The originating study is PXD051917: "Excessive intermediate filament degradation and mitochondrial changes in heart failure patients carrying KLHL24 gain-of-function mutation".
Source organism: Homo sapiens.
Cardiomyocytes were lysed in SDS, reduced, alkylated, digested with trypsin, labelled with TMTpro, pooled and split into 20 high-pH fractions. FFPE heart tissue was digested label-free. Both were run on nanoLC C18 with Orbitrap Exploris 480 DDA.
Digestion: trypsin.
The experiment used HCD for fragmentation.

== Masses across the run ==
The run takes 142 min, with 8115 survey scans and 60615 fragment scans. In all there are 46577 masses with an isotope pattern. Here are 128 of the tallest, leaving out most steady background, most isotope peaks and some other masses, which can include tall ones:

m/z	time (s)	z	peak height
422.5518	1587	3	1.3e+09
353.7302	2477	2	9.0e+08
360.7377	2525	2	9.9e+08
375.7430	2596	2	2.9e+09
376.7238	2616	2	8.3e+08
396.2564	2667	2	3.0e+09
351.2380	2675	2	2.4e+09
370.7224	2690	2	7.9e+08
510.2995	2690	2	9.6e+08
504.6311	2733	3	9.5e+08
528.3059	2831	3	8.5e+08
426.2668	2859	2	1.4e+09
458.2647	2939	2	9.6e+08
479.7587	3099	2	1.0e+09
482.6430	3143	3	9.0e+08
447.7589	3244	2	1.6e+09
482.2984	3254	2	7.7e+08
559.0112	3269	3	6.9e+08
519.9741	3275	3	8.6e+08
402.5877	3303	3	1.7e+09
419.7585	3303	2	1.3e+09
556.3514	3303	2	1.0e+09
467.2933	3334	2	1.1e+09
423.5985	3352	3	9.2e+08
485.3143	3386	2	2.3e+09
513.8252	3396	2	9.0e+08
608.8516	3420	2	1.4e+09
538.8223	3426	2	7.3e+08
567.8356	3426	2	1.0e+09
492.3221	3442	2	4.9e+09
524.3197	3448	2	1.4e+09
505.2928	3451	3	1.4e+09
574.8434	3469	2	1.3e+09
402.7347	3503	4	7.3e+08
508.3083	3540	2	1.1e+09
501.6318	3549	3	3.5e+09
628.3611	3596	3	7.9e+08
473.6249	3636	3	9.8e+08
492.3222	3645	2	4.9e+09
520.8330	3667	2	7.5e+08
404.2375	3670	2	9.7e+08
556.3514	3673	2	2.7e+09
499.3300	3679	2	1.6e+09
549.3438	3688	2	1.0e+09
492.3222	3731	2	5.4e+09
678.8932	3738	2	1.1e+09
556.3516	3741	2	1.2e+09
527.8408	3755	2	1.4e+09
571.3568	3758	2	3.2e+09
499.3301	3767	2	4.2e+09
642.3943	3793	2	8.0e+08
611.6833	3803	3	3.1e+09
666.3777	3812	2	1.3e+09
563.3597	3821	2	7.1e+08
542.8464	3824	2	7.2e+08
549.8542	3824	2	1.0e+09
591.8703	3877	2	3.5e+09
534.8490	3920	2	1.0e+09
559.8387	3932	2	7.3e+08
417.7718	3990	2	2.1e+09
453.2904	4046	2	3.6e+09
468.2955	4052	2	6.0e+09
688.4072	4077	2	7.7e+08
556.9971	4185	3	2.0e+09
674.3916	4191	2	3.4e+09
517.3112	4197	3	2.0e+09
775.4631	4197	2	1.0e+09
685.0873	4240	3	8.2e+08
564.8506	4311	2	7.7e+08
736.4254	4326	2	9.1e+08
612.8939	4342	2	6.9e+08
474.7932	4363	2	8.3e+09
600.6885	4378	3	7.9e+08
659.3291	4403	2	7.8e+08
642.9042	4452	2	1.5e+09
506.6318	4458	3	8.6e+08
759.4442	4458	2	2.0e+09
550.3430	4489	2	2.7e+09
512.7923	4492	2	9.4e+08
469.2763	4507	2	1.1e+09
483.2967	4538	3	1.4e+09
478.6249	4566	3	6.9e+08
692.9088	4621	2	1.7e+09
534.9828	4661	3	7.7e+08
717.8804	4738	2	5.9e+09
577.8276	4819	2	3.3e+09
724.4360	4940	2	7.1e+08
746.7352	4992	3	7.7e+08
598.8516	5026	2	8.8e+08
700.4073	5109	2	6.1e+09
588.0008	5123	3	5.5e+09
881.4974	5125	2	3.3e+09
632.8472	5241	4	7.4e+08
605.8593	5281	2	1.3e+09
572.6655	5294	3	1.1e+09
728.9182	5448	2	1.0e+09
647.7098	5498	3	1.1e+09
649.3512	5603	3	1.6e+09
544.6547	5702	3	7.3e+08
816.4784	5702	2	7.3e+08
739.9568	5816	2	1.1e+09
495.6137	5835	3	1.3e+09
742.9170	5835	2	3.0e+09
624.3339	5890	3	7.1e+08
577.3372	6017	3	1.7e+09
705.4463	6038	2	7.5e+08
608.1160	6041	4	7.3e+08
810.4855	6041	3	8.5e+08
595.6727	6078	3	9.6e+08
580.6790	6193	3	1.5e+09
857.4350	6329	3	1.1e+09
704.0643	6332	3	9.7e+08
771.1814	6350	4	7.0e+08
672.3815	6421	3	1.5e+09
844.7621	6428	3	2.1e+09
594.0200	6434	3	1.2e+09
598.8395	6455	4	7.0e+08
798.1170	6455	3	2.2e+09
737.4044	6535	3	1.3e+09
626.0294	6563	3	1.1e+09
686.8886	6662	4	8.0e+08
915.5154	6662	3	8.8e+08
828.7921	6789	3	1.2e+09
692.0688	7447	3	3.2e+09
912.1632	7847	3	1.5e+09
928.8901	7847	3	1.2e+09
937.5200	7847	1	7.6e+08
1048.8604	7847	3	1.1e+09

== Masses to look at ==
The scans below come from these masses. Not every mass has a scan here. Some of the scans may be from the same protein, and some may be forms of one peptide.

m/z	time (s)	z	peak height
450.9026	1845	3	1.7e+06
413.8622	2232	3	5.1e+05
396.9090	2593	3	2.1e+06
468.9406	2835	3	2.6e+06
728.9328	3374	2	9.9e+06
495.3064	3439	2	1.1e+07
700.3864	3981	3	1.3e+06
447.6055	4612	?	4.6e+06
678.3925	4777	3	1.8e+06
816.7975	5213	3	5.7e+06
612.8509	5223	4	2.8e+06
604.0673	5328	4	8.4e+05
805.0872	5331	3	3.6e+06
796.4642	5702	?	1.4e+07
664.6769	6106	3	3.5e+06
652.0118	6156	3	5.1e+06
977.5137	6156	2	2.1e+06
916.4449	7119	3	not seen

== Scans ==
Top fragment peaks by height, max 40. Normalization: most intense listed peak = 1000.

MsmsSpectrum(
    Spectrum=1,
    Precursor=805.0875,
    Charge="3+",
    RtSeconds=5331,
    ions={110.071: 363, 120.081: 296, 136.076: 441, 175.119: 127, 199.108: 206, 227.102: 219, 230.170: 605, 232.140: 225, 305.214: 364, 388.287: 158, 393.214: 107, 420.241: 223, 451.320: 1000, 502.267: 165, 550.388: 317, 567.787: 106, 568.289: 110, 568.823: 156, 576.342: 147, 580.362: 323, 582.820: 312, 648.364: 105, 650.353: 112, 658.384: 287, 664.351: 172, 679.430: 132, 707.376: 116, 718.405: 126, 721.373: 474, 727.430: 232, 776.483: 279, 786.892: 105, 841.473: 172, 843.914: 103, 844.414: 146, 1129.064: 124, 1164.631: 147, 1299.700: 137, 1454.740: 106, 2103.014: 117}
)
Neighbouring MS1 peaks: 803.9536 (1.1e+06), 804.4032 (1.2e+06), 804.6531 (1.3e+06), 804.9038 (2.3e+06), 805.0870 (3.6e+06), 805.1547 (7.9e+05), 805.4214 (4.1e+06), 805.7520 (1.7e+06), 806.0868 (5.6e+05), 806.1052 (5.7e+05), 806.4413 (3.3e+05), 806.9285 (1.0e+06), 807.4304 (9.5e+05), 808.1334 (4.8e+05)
Labelled peaks: 451.320 is y1, 580.362 is y2, 727.430 is y3, 841.473 is y4, 420.241 is b1, 576.342 is b2, 1164.631 is b7, 582.820 is b7++, 664.351 is b8++, 721.373 is b9++, 786.892 is b10++, 843.914 is b11++, 658.384 is b3-NH3, 199.108 is internal PT, 120.081 is imm(F), 136.076 is imm(Y), 305.214 is cleaved tag, 844.414 is b11++ isotope
Top candidate: (tmtpro)-DRVPTYQYNMNFEK(tmtpro)
Match confidence: 99%
Other candidates: -
Protein: Caspase-7 (CASP7, P55210)

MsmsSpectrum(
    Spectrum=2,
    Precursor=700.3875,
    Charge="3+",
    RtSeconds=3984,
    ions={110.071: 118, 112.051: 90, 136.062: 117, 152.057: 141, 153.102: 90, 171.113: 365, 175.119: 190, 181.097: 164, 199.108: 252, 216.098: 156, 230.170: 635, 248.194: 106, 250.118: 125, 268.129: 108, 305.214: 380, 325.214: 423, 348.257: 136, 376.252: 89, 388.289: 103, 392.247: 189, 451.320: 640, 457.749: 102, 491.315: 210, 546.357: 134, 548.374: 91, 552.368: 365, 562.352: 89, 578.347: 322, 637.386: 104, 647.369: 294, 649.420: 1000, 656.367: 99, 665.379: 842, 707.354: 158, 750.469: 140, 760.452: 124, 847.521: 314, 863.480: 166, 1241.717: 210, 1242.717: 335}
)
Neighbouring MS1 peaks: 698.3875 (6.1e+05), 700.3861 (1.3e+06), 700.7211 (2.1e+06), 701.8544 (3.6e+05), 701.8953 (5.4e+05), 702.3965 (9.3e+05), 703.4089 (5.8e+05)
Labelled peaks: 451.320 is y1, 552.368 is y2, 649.420 is y3, 325.214 is y3++, 750.469 is y4, 847.521 is y5, 392.247 is b1, 491.315 is b2, 578.347 is b3, 665.379 is b4, 863.480 is b6, 647.369 is b4-H2O, 637.386 is a4, 171.113 is internal PT-CO, 181.097 is internal PT-H2O, 199.108 is internal PT, 216.098 is internal NT, 305.214 is cleaved tag
Top candidate: (tmtpro)-SVSSPTSSNTPTPTK(tmtpro)
Match confidence: 99%
Other candidates: -
Protein: Cytospin-B (SPECC1, Q5M775)

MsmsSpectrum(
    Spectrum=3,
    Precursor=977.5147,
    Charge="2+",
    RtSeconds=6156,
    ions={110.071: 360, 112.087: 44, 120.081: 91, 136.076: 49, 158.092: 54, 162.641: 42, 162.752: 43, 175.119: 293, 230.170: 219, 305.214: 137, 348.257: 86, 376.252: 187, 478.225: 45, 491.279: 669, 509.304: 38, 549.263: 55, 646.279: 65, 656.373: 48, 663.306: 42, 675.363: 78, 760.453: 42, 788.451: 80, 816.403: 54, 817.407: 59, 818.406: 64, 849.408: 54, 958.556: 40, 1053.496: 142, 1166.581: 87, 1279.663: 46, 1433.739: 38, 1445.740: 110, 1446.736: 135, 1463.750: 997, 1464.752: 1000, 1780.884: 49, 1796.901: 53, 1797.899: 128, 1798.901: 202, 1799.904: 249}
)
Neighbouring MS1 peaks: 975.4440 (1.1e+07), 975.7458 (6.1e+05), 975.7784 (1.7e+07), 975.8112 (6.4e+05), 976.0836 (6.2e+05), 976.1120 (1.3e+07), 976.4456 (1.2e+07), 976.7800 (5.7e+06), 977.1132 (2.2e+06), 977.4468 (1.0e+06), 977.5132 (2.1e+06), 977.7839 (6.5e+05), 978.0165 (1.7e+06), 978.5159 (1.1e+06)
Labelled peaks: 175.119 is y1, 478.225 is y4, 549.263 is y5, 663.306 is y6, 849.408 is y8, 1053.496 is y10, 1166.581 is y11, 1279.663 is y12, 1463.750 is y14, 376.252 is b1, 491.279 is b2, 675.363 is b4, 788.451 is b5, 958.556 is b7, 158.092 is y1-NH3, 646.279 is y6-NH3, 1445.740 is y14-H2O, 348.257 is a1, 760.453 is a5, 112.087 is imm(R-NH3), 120.081 is imm(F), 305.214 is cleaved tag, 1446.736 is y14-H2O isotope, 1464.752 is y14 isotope
Top candidate: (tmtpro)-ADPSLLGFSVNASSER
Match confidence: 99%
Other candidates: -
Protein: GRB10-interacting GYF protein 2 (GIGYF2, Q6Y7W6)

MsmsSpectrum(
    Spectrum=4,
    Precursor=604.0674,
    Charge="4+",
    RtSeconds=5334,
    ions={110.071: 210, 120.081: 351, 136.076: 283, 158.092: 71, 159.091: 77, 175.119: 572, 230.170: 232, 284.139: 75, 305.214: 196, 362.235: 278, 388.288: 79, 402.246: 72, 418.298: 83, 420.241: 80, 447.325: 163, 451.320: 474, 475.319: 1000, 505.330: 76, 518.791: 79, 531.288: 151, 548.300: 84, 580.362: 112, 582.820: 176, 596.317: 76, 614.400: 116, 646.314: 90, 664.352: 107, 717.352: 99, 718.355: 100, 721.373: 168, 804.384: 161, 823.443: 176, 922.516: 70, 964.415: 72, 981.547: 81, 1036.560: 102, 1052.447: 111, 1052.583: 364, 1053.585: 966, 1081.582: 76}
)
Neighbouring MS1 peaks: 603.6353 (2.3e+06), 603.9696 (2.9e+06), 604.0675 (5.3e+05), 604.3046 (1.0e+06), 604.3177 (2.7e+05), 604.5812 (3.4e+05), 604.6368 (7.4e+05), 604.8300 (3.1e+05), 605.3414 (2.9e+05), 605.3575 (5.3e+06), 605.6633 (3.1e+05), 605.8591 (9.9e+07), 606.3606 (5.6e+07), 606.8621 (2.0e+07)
The same neutral mass as scan 1, in a different charge state and at about the same time. Shared peaks include that scan's b1, b7++, b8++, b9++, y1 and y2.
Labelled peaks: 451.320 is y1, 580.362 is y2, 420.241 is b1, 518.791 is b6++, 582.820 is b7++, 664.352 is b8++, 721.373 is b9++, 120.081 is imm(F), 136.076 is imm(Y), 305.214 is cleaved tag
Top candidate: (tmtpro)-DRVPTYQYNMNFEK(tmtpro)
Match confidence: 99%
Other candidates: -
Protein: Caspase-7 (CASP7, P55210)
Likely also present: (tmtpro)-GLPWSC(cam)SADEVQR/3 at m/z 603.64, with 175.119 is y1, 402.246 is y3, 475.319 is b2, 531.288 is y4, 646.314 is y5, 717.352 is y6, 804.384 is y7, 964.415 is y8

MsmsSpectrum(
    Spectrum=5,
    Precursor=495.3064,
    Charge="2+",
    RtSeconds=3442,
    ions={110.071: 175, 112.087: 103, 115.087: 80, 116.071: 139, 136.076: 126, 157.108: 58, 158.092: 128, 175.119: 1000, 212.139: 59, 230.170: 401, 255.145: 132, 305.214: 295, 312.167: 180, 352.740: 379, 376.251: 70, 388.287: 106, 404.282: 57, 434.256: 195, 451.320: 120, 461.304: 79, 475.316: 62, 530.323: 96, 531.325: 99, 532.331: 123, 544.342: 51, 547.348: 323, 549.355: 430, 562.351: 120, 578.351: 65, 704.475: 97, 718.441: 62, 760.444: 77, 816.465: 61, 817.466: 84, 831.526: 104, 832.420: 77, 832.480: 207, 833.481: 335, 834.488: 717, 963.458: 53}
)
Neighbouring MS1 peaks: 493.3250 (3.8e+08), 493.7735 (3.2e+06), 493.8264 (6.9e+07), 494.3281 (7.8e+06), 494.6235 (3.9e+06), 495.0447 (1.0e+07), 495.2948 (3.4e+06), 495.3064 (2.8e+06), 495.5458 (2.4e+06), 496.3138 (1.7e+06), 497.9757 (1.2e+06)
Labelled peaks: 175.119 is y1, 376.251 is b1, 475.316 is b2, 562.351 is b3, 718.441 is b5, 157.108 is y1-H2O, 158.092 is y1-NH3, 255.145 is y2-NH3, 312.167 is y3-NH3, 544.342 is b3-H2O, 112.087 is imm(R-NH3), 305.214 is cleaved tag
Top candidate: (tmtpro)-AVSVGPR
Match confidence: 95%
Other candidates: -
Protein: Semaphorin-4B (SEMA4B, Q9NPR2)

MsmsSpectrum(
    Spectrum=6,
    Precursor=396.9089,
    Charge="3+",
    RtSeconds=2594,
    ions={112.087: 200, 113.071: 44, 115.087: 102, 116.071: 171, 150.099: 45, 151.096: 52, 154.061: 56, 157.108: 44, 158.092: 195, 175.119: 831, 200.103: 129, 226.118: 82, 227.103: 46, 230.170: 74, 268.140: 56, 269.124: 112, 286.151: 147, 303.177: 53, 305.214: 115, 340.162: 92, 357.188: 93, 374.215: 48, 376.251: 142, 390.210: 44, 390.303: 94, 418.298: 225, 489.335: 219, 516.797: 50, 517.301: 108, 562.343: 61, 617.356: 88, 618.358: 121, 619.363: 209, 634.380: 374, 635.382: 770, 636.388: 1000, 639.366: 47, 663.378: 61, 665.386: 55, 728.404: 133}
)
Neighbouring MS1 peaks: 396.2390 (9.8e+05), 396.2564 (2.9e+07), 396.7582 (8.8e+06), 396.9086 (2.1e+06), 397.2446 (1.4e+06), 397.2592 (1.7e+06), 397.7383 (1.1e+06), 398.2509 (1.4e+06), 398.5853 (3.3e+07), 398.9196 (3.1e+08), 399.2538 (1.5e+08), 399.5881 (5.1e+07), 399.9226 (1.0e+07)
Labelled peaks: 175.119 is y1, 303.177 is y2, 390.210 is y3, 728.404 is y6, 157.108 is y1-H2O, 158.092 is y1-NH3, 286.151 is y2-NH3, 112.087 is imm(R-NH3), 305.214 is cleaved tag
Top candidate: (tmtpro)-RPQLSQR
Match confidence: 98%
Other candidates: -
Protein: Protein furry homolog-like (FRYL, O94915)

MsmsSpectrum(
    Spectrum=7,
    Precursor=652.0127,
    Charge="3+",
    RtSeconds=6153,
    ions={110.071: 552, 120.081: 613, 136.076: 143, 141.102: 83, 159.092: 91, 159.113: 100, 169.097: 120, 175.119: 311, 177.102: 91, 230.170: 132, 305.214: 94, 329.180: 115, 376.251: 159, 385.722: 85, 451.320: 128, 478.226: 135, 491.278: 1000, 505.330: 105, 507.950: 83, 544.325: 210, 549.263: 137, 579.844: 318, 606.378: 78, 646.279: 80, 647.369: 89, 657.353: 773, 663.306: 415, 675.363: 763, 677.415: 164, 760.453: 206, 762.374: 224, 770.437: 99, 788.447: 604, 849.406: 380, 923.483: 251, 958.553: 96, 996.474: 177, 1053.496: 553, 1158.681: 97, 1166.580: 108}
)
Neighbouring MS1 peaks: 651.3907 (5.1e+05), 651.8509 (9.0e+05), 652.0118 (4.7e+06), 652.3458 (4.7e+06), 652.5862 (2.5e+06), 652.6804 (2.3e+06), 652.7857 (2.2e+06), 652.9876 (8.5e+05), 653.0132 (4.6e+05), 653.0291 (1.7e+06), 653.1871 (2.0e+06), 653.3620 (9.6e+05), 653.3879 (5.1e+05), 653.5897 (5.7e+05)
The same neutral mass as scan 3, in a different charge state and at about the same time. The peaks in common include scan 3's b7, y1, y4, y5, y6, y8, y10 and y11.
Labelled peaks: 175.119 is y1, 478.226 is y4, 549.263 is y5, 663.306 is y6, 762.374 is y7, 849.406 is y8, 996.474 is y9, 1053.496 is y10, 1166.580 is y11, 376.251 is b1, 491.278 is b2, 675.363 is b4, 788.447 is b5, 958.553 is b7, 646.279 is y6-NH3, 657.353 is b4-H2O, 770.437 is b5-H2O, 647.369 is a4, 760.453 is a5, 120.081 is imm(F), 305.214 is cleaved tag
Top candidate: (tmtpro)-ADPSLLGFSVNASSER
Match confidence: 99%
Other candidates: -
Protein: GRB10-interacting GYF protein 2 (GIGYF2, Q6Y7W6)

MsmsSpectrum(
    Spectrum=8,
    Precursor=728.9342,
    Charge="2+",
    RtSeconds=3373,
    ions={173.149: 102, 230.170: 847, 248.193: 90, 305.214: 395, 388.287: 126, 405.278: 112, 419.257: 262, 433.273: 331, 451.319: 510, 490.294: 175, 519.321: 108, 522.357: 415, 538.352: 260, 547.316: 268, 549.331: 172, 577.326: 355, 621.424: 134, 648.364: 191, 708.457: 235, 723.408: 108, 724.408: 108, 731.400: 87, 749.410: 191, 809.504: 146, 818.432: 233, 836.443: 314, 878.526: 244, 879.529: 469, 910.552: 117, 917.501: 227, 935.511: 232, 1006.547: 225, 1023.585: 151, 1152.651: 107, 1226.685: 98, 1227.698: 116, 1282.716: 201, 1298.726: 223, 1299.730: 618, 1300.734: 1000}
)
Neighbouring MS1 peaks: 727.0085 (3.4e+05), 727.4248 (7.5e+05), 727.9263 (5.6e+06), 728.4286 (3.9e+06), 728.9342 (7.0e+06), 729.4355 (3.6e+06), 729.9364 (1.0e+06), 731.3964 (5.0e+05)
Labelled peaks: 451.319 is y1, 522.357 is y2, 621.424 is y3, 708.457 is y4, 809.504 is y5, 910.552 is y6, 419.257 is b1, 547.316 is b2, 648.364 is b3, 749.410 is b4, 836.443 is b5, 935.511 is b6, 1006.547 is b7, 731.400 is b4-H2O, 818.432 is b5-H2O, 917.501 is b6-H2O, 519.321 is a2, 305.214 is cleaved tag
Top candidate: (tmtpro)-NQTTSVAK(tmtpro)
Match confidence: 99%
Other candidates: -
Protein: Nucleoporin p54 (NUP54, Q7Z3B4)

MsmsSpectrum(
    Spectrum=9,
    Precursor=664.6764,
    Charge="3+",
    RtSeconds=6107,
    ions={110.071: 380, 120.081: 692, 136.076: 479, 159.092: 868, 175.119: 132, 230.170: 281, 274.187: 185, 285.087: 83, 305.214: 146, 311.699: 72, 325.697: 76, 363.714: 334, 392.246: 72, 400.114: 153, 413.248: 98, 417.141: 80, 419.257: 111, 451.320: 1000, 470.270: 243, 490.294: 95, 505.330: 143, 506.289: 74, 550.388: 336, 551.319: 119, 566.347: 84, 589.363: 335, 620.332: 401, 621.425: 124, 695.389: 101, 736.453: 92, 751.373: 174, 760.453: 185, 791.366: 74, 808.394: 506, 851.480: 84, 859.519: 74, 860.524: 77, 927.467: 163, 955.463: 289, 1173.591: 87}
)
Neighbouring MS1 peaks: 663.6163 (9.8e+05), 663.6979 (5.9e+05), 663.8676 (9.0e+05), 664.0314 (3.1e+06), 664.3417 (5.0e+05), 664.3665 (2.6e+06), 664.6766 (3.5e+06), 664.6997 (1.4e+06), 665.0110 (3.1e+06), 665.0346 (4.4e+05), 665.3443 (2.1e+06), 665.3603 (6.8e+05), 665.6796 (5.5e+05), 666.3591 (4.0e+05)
Labelled peaks: 451.320 is y1, 550.388 is y2, 621.425 is y3, 736.453 is y4, 851.480 is y5, 419.257 is b1, 506.289 is b2, 620.332 is b3, 751.373 is b4, 808.394 is b5, 955.463 is b6, 791.366 is b5-NH3, 927.467 is a6, 417.141 is internal WDD, 120.081 is imm(F), 159.092 is imm(W), 305.214 is cleaved tag
Top candidate: (tmtpro)-NSNMGFWDDAVK(tmtpro)
Match confidence: 99%
Other candidates: -
Protein: GRB10-interacting GYF protein 2 (GIGYF2, Q6Y7W6)

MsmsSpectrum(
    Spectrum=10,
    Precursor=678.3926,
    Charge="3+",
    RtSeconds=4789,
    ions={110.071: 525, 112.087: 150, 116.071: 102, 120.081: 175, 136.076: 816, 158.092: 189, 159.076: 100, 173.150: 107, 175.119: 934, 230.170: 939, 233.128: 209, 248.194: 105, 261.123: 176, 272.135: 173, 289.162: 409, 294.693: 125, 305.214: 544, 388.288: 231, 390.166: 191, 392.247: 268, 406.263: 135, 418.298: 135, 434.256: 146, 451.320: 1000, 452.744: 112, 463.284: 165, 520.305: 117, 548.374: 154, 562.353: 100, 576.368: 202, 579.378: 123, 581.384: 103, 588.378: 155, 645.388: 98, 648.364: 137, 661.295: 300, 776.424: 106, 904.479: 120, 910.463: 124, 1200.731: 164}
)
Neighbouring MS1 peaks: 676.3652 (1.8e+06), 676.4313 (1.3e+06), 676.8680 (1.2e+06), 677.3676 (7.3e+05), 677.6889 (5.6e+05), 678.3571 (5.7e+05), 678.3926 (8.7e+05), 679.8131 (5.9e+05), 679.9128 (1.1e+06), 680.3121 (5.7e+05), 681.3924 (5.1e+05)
Labelled peaks: 451.320 is y1, 588.378 is y2, 294.693 is y2++, 392.247 is b1, 520.305 is b2, 648.364 is b3, 776.424 is b4, 904.479 is b5, 110.071 is imm(H), 305.214 is cleaved tag
Top candidate: (tmtpro)-SQQQQLVESLHK(tmtpro)
Match confidence: 99%
Other candidates: -
Protein: Nucleoporin p54 (NUP54, Q7Z3B4)

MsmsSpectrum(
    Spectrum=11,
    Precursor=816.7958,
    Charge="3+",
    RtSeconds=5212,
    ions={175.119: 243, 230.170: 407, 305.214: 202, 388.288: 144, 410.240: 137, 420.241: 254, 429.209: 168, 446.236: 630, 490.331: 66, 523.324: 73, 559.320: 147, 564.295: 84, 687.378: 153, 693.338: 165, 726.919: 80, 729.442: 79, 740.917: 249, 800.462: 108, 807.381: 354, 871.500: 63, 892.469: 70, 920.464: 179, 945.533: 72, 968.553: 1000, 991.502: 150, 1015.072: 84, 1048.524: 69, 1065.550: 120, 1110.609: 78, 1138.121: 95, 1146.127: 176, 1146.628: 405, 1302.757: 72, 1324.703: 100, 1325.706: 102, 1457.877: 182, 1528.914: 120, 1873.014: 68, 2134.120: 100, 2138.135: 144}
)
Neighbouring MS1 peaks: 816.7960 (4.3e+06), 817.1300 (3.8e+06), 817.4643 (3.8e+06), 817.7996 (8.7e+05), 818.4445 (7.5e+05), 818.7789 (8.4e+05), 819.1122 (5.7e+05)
Labelled peaks: 175.119 is y1, 446.236 is y4, 559.320 is y5, 687.378 is y6, 800.462 is y7, 871.500 is y8, 968.553 is y9, 1457.877 is y11, 729.442 is y11++, 1528.914 is y12, 1015.072 is y17++, 420.241 is b1, 564.295 is b3, 693.338 is b4, 807.381 is b5, 920.464 is b6, 991.502 is b7, 1048.524 is b8, 740.917 is b9++, 945.533 is b13++, 429.209 is y4-NH3, 892.469 is a6, 410.240 is internal PALQ, 490.331 is internal GK(tmtpro), 523.324 is internal PALQI, 305.214 is cleaved tag
Top candidate: (tmtpro)-DGSENLAGK(tmtpro)PALQIPSSR
Match confidence: 99%
Other candidates: -
Protein: WAS/WASL-interacting protein family member 2 (WIPF2, Q8TF74)

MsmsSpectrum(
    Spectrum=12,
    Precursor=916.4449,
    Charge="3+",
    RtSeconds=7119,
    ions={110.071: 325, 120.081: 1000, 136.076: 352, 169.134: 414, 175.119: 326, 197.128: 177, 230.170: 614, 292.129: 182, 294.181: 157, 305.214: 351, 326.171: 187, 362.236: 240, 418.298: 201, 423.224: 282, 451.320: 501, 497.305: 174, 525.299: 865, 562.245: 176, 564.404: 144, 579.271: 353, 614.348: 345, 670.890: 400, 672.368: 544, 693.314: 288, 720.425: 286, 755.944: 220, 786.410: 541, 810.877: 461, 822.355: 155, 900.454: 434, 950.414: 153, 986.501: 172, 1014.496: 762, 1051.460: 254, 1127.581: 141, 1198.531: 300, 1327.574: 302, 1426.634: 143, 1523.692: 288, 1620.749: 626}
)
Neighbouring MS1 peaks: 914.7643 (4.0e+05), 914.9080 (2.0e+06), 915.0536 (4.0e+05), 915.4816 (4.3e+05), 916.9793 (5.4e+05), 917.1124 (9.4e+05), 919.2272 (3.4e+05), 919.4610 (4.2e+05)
Labelled peaks: 175.119 is y1, 579.271 is y4, 693.314 is y5, 822.355 is y6, 950.414 is y7, 1051.460 is y8, 1198.531 is y9, 1327.574 is y10, 1426.634 is y11, 1523.692 is y12, 1620.749 is y13, 810.877 is y13++, 362.236 is b1, 525.299 is b2, 672.368 is b3, 786.410 is b4, 900.454 is b5, 1014.496 is b6, 1127.581 is b7, 562.245 is y4-NH3, 497.305 is a2, 986.501 is a6, 169.134 is internal PV-CO, 197.128 is internal PV, 294.181 is internal PPV, 326.171 is internal PVE, 423.224 is internal PPVE, 120.081 is imm(F), 136.076 is imm(Y), 305.214 is cleaved tag
Top candidate: (tmtpro)-GYFNNNIPPVEFTQENPFC(cam)R
Match confidence: 99%
Other candidates: -
Protein: Nucleoporin p54 (NUP54, Q7Z3B4)

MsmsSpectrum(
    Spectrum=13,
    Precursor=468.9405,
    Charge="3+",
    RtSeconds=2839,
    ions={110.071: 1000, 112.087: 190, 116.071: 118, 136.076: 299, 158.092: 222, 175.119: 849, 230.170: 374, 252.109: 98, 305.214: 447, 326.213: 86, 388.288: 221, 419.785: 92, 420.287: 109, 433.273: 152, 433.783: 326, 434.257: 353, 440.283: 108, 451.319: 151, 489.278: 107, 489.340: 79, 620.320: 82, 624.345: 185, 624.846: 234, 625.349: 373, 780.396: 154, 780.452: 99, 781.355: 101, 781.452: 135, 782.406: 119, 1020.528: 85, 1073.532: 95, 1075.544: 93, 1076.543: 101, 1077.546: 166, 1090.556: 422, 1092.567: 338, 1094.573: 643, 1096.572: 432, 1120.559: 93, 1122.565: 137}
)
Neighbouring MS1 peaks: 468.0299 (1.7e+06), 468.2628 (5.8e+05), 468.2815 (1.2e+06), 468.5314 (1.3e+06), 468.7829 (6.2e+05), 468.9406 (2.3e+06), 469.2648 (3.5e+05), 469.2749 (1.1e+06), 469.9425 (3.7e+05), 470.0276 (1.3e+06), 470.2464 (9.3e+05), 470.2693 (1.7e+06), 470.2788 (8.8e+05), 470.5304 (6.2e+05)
Labelled peaks: 175.119 is y1, 434.257 is b1, 158.092 is y1-NH3, 780.396 is b5-H2O, 112.087 is imm(R-NH3), 136.076 is imm(Y), 305.214 is cleaved tag
Top candidate: (tmtpro)-EYGGSK(tmtpro)R
Match confidence: 85%
Other candidates: -
Protein: Cytospin-B (SPECC1, Q5M775) (or a close relative)

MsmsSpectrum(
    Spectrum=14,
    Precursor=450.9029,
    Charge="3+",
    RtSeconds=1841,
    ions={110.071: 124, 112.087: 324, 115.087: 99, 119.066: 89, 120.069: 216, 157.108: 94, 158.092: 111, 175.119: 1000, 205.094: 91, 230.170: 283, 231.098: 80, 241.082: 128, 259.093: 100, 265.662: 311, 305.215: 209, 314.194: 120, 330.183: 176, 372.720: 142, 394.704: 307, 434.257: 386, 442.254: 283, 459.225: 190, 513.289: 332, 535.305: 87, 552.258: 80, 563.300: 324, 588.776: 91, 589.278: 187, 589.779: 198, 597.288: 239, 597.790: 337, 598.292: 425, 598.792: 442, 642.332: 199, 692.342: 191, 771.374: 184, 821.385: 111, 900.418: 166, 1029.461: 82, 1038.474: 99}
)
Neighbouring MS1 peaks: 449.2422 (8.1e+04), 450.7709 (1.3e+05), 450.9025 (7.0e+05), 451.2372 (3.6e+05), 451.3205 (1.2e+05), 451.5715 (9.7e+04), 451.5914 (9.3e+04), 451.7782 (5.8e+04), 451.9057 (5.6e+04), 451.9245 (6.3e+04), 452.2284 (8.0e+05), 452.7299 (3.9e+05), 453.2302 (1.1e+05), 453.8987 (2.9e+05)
Labelled peaks: 175.119 is y1, 265.662 is y4++, 330.183 is y5++, 394.704 is y6++, 459.225 is y7++, 434.257 is b1, 563.300 is b2, 692.342 is b3, 821.385 is b4, 157.108 is y1-H2O, 158.092 is y1-NH3, 314.194 is y2-NH3, 442.254 is y3-NH3, 513.289 is y4-NH3, 642.332 is y5-NH3, 771.374 is y6-NH3, 900.418 is y7-NH3, 535.305 is a2, 231.098 is internal EE-CO, 241.082 is internal EE-H2O, 259.093 is internal EE, 112.087 is imm(R-NH3), 305.215 is cleaved tag
Top candidate: (tmtpro)-EEEEAQRR
Match confidence: 99%
Other candidates: -
Protein: GRB10-interacting GYF protein 2 (GIGYF2, Q6Y7W6)

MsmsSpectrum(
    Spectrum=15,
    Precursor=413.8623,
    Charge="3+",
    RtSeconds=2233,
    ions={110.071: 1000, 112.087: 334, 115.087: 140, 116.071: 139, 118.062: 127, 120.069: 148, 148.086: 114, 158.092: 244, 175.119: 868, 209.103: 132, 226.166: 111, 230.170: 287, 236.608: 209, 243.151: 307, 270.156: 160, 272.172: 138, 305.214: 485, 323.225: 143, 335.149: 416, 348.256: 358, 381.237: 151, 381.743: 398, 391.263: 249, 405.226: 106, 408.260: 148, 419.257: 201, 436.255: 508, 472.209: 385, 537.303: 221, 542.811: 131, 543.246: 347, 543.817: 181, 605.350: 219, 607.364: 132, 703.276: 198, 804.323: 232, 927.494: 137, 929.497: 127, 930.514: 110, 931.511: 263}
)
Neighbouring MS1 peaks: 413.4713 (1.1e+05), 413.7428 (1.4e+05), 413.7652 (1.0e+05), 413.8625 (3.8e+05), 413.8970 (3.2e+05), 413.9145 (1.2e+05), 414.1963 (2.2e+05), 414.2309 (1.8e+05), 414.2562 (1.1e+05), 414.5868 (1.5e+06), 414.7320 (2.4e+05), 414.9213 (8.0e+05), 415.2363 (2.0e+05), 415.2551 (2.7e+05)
Labelled peaks: 175.119 is y1, 335.149 is y2, 472.209 is y3, 236.608 is y3++, 543.246 is y4, 703.276 is y5, 804.323 is y6, 436.255 is b1, 537.303 is b2, 158.092 is y1-NH3, 408.260 is a1, 209.103 is internal AH, 110.071 is imm(H), 112.087 is imm(R-NH3), 305.214 is cleaved tag
Top candidate: (tmtpro)-MTC(cam)AHC(cam)R
Match confidence: 99%
Other candidates: -
Protein: Zinc finger MYM-type protein 3 (ZMYM3, Q14202)

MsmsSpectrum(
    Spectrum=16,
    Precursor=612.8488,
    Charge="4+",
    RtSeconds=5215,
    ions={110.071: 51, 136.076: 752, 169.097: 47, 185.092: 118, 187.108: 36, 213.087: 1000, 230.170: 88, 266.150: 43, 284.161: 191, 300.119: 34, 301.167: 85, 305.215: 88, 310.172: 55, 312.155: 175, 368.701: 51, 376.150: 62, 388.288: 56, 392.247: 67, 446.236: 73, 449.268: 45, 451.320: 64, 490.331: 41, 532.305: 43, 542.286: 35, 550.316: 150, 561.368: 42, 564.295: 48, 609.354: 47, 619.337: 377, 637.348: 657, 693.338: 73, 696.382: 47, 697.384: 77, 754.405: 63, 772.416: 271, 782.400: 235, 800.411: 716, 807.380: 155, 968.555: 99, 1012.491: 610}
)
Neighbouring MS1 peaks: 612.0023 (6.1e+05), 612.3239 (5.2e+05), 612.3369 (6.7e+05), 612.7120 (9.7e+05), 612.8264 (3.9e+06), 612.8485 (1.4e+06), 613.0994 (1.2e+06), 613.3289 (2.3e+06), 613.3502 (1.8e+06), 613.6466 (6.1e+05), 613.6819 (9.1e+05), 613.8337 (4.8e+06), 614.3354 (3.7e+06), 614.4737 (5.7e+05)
Same neutral mass as scan 11, in a different charge state and at about the same time. The peaks in common include that scan's b3, b4, b5, y4 and y9.
Labelled peaks: 446.236 is y4, 968.555 is y9, 564.295 is b3, 693.338 is b4, 807.380 is b5, 392.247 is a1, 449.268 is a2, 305.215 is cleaved tag
Top candidate: (tmtpro)-DGSENLAGK(tmtpro)PALQIPSSR
Match confidence: 90%
Other candidates: -
Protein: WAS/WASL-interacting protein family member 2 (WIPF2, Q8TF74)

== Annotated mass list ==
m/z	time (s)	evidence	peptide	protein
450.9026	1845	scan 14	(tmtpro)-EEEEAQRR	GIGYF2
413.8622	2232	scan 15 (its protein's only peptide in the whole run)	(tmtpro)-MTC(cam)AHC(cam)R	ZMYM3 (rests on one peptide)
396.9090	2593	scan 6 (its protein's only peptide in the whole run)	(tmtpro)-RPQLSQR	FRYL (rests on one peptide)
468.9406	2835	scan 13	(tmtpro)-EYGGSK(tmtpro)R	SPECC1 (or a close relative)
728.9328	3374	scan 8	(tmtpro)-NQTTSVAK(tmtpro)	NUP54
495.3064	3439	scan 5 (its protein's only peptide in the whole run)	(tmtpro)-AVSVGPR	SEMA4B (rests on one peptide)
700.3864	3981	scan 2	(tmtpro)-SVSSPTSSNTPTPTK(tmtpro)	SPECC1
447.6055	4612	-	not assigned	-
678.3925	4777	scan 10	(tmtpro)-SQQQQLVESLHK(tmtpro)	NUP54
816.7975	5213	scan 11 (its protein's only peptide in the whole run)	(tmtpro)-DGSENLAGK(tmtpro)PALQIPSSR	WIPF2 (rests on one peptide)
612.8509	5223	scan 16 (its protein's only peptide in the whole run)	(tmtpro)-DGSENLAGK(tmtpro)PALQIPSSR	WIPF2 (rests on one peptide)
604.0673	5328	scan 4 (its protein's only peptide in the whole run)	(tmtpro)-DRVPTYQYNMNFEK(tmtpro)	CASP7 (rests on one peptide)
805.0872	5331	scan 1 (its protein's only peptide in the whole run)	(tmtpro)-DRVPTYQYNMNFEK(tmtpro)	CASP7 (rests on one peptide)
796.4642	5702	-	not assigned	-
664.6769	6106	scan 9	(tmtpro)-NSNMGFWDDAVK(tmtpro)	GIGYF2
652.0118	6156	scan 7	(tmtpro)-ADPSLLGFSVNASSER	GIGYF2
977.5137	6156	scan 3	(tmtpro)-ADPSLLGFSVNASSER	GIGYF2
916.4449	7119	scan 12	(tmtpro)-GYFNNNIPPVEFTQENPFC(cam)R	NUP54

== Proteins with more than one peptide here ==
- Scans 2 and 13: 2 peptides of Cytospin-B (SPECC1, Q5M775). These scans cover residues 131-145 and 959-965 of its 1068 residues. 1 of the peptides could also come from a close relative.
- Scans 3, 7, 9 and 14: 3 peptides of GRB10-interacting GYF protein 2 (GIGYF2, Q6Y7W6). These scans cover residues 853-860, 1073-1084 and 1272-1287 of its 1299 residues.
- Scans 8, 10 and 12: 3 peptides of Nucleoporin p54 (NUP54, Q7Z3B4). These scans cover residues 153-172, 204-215 and 364-371 of its 507 residues.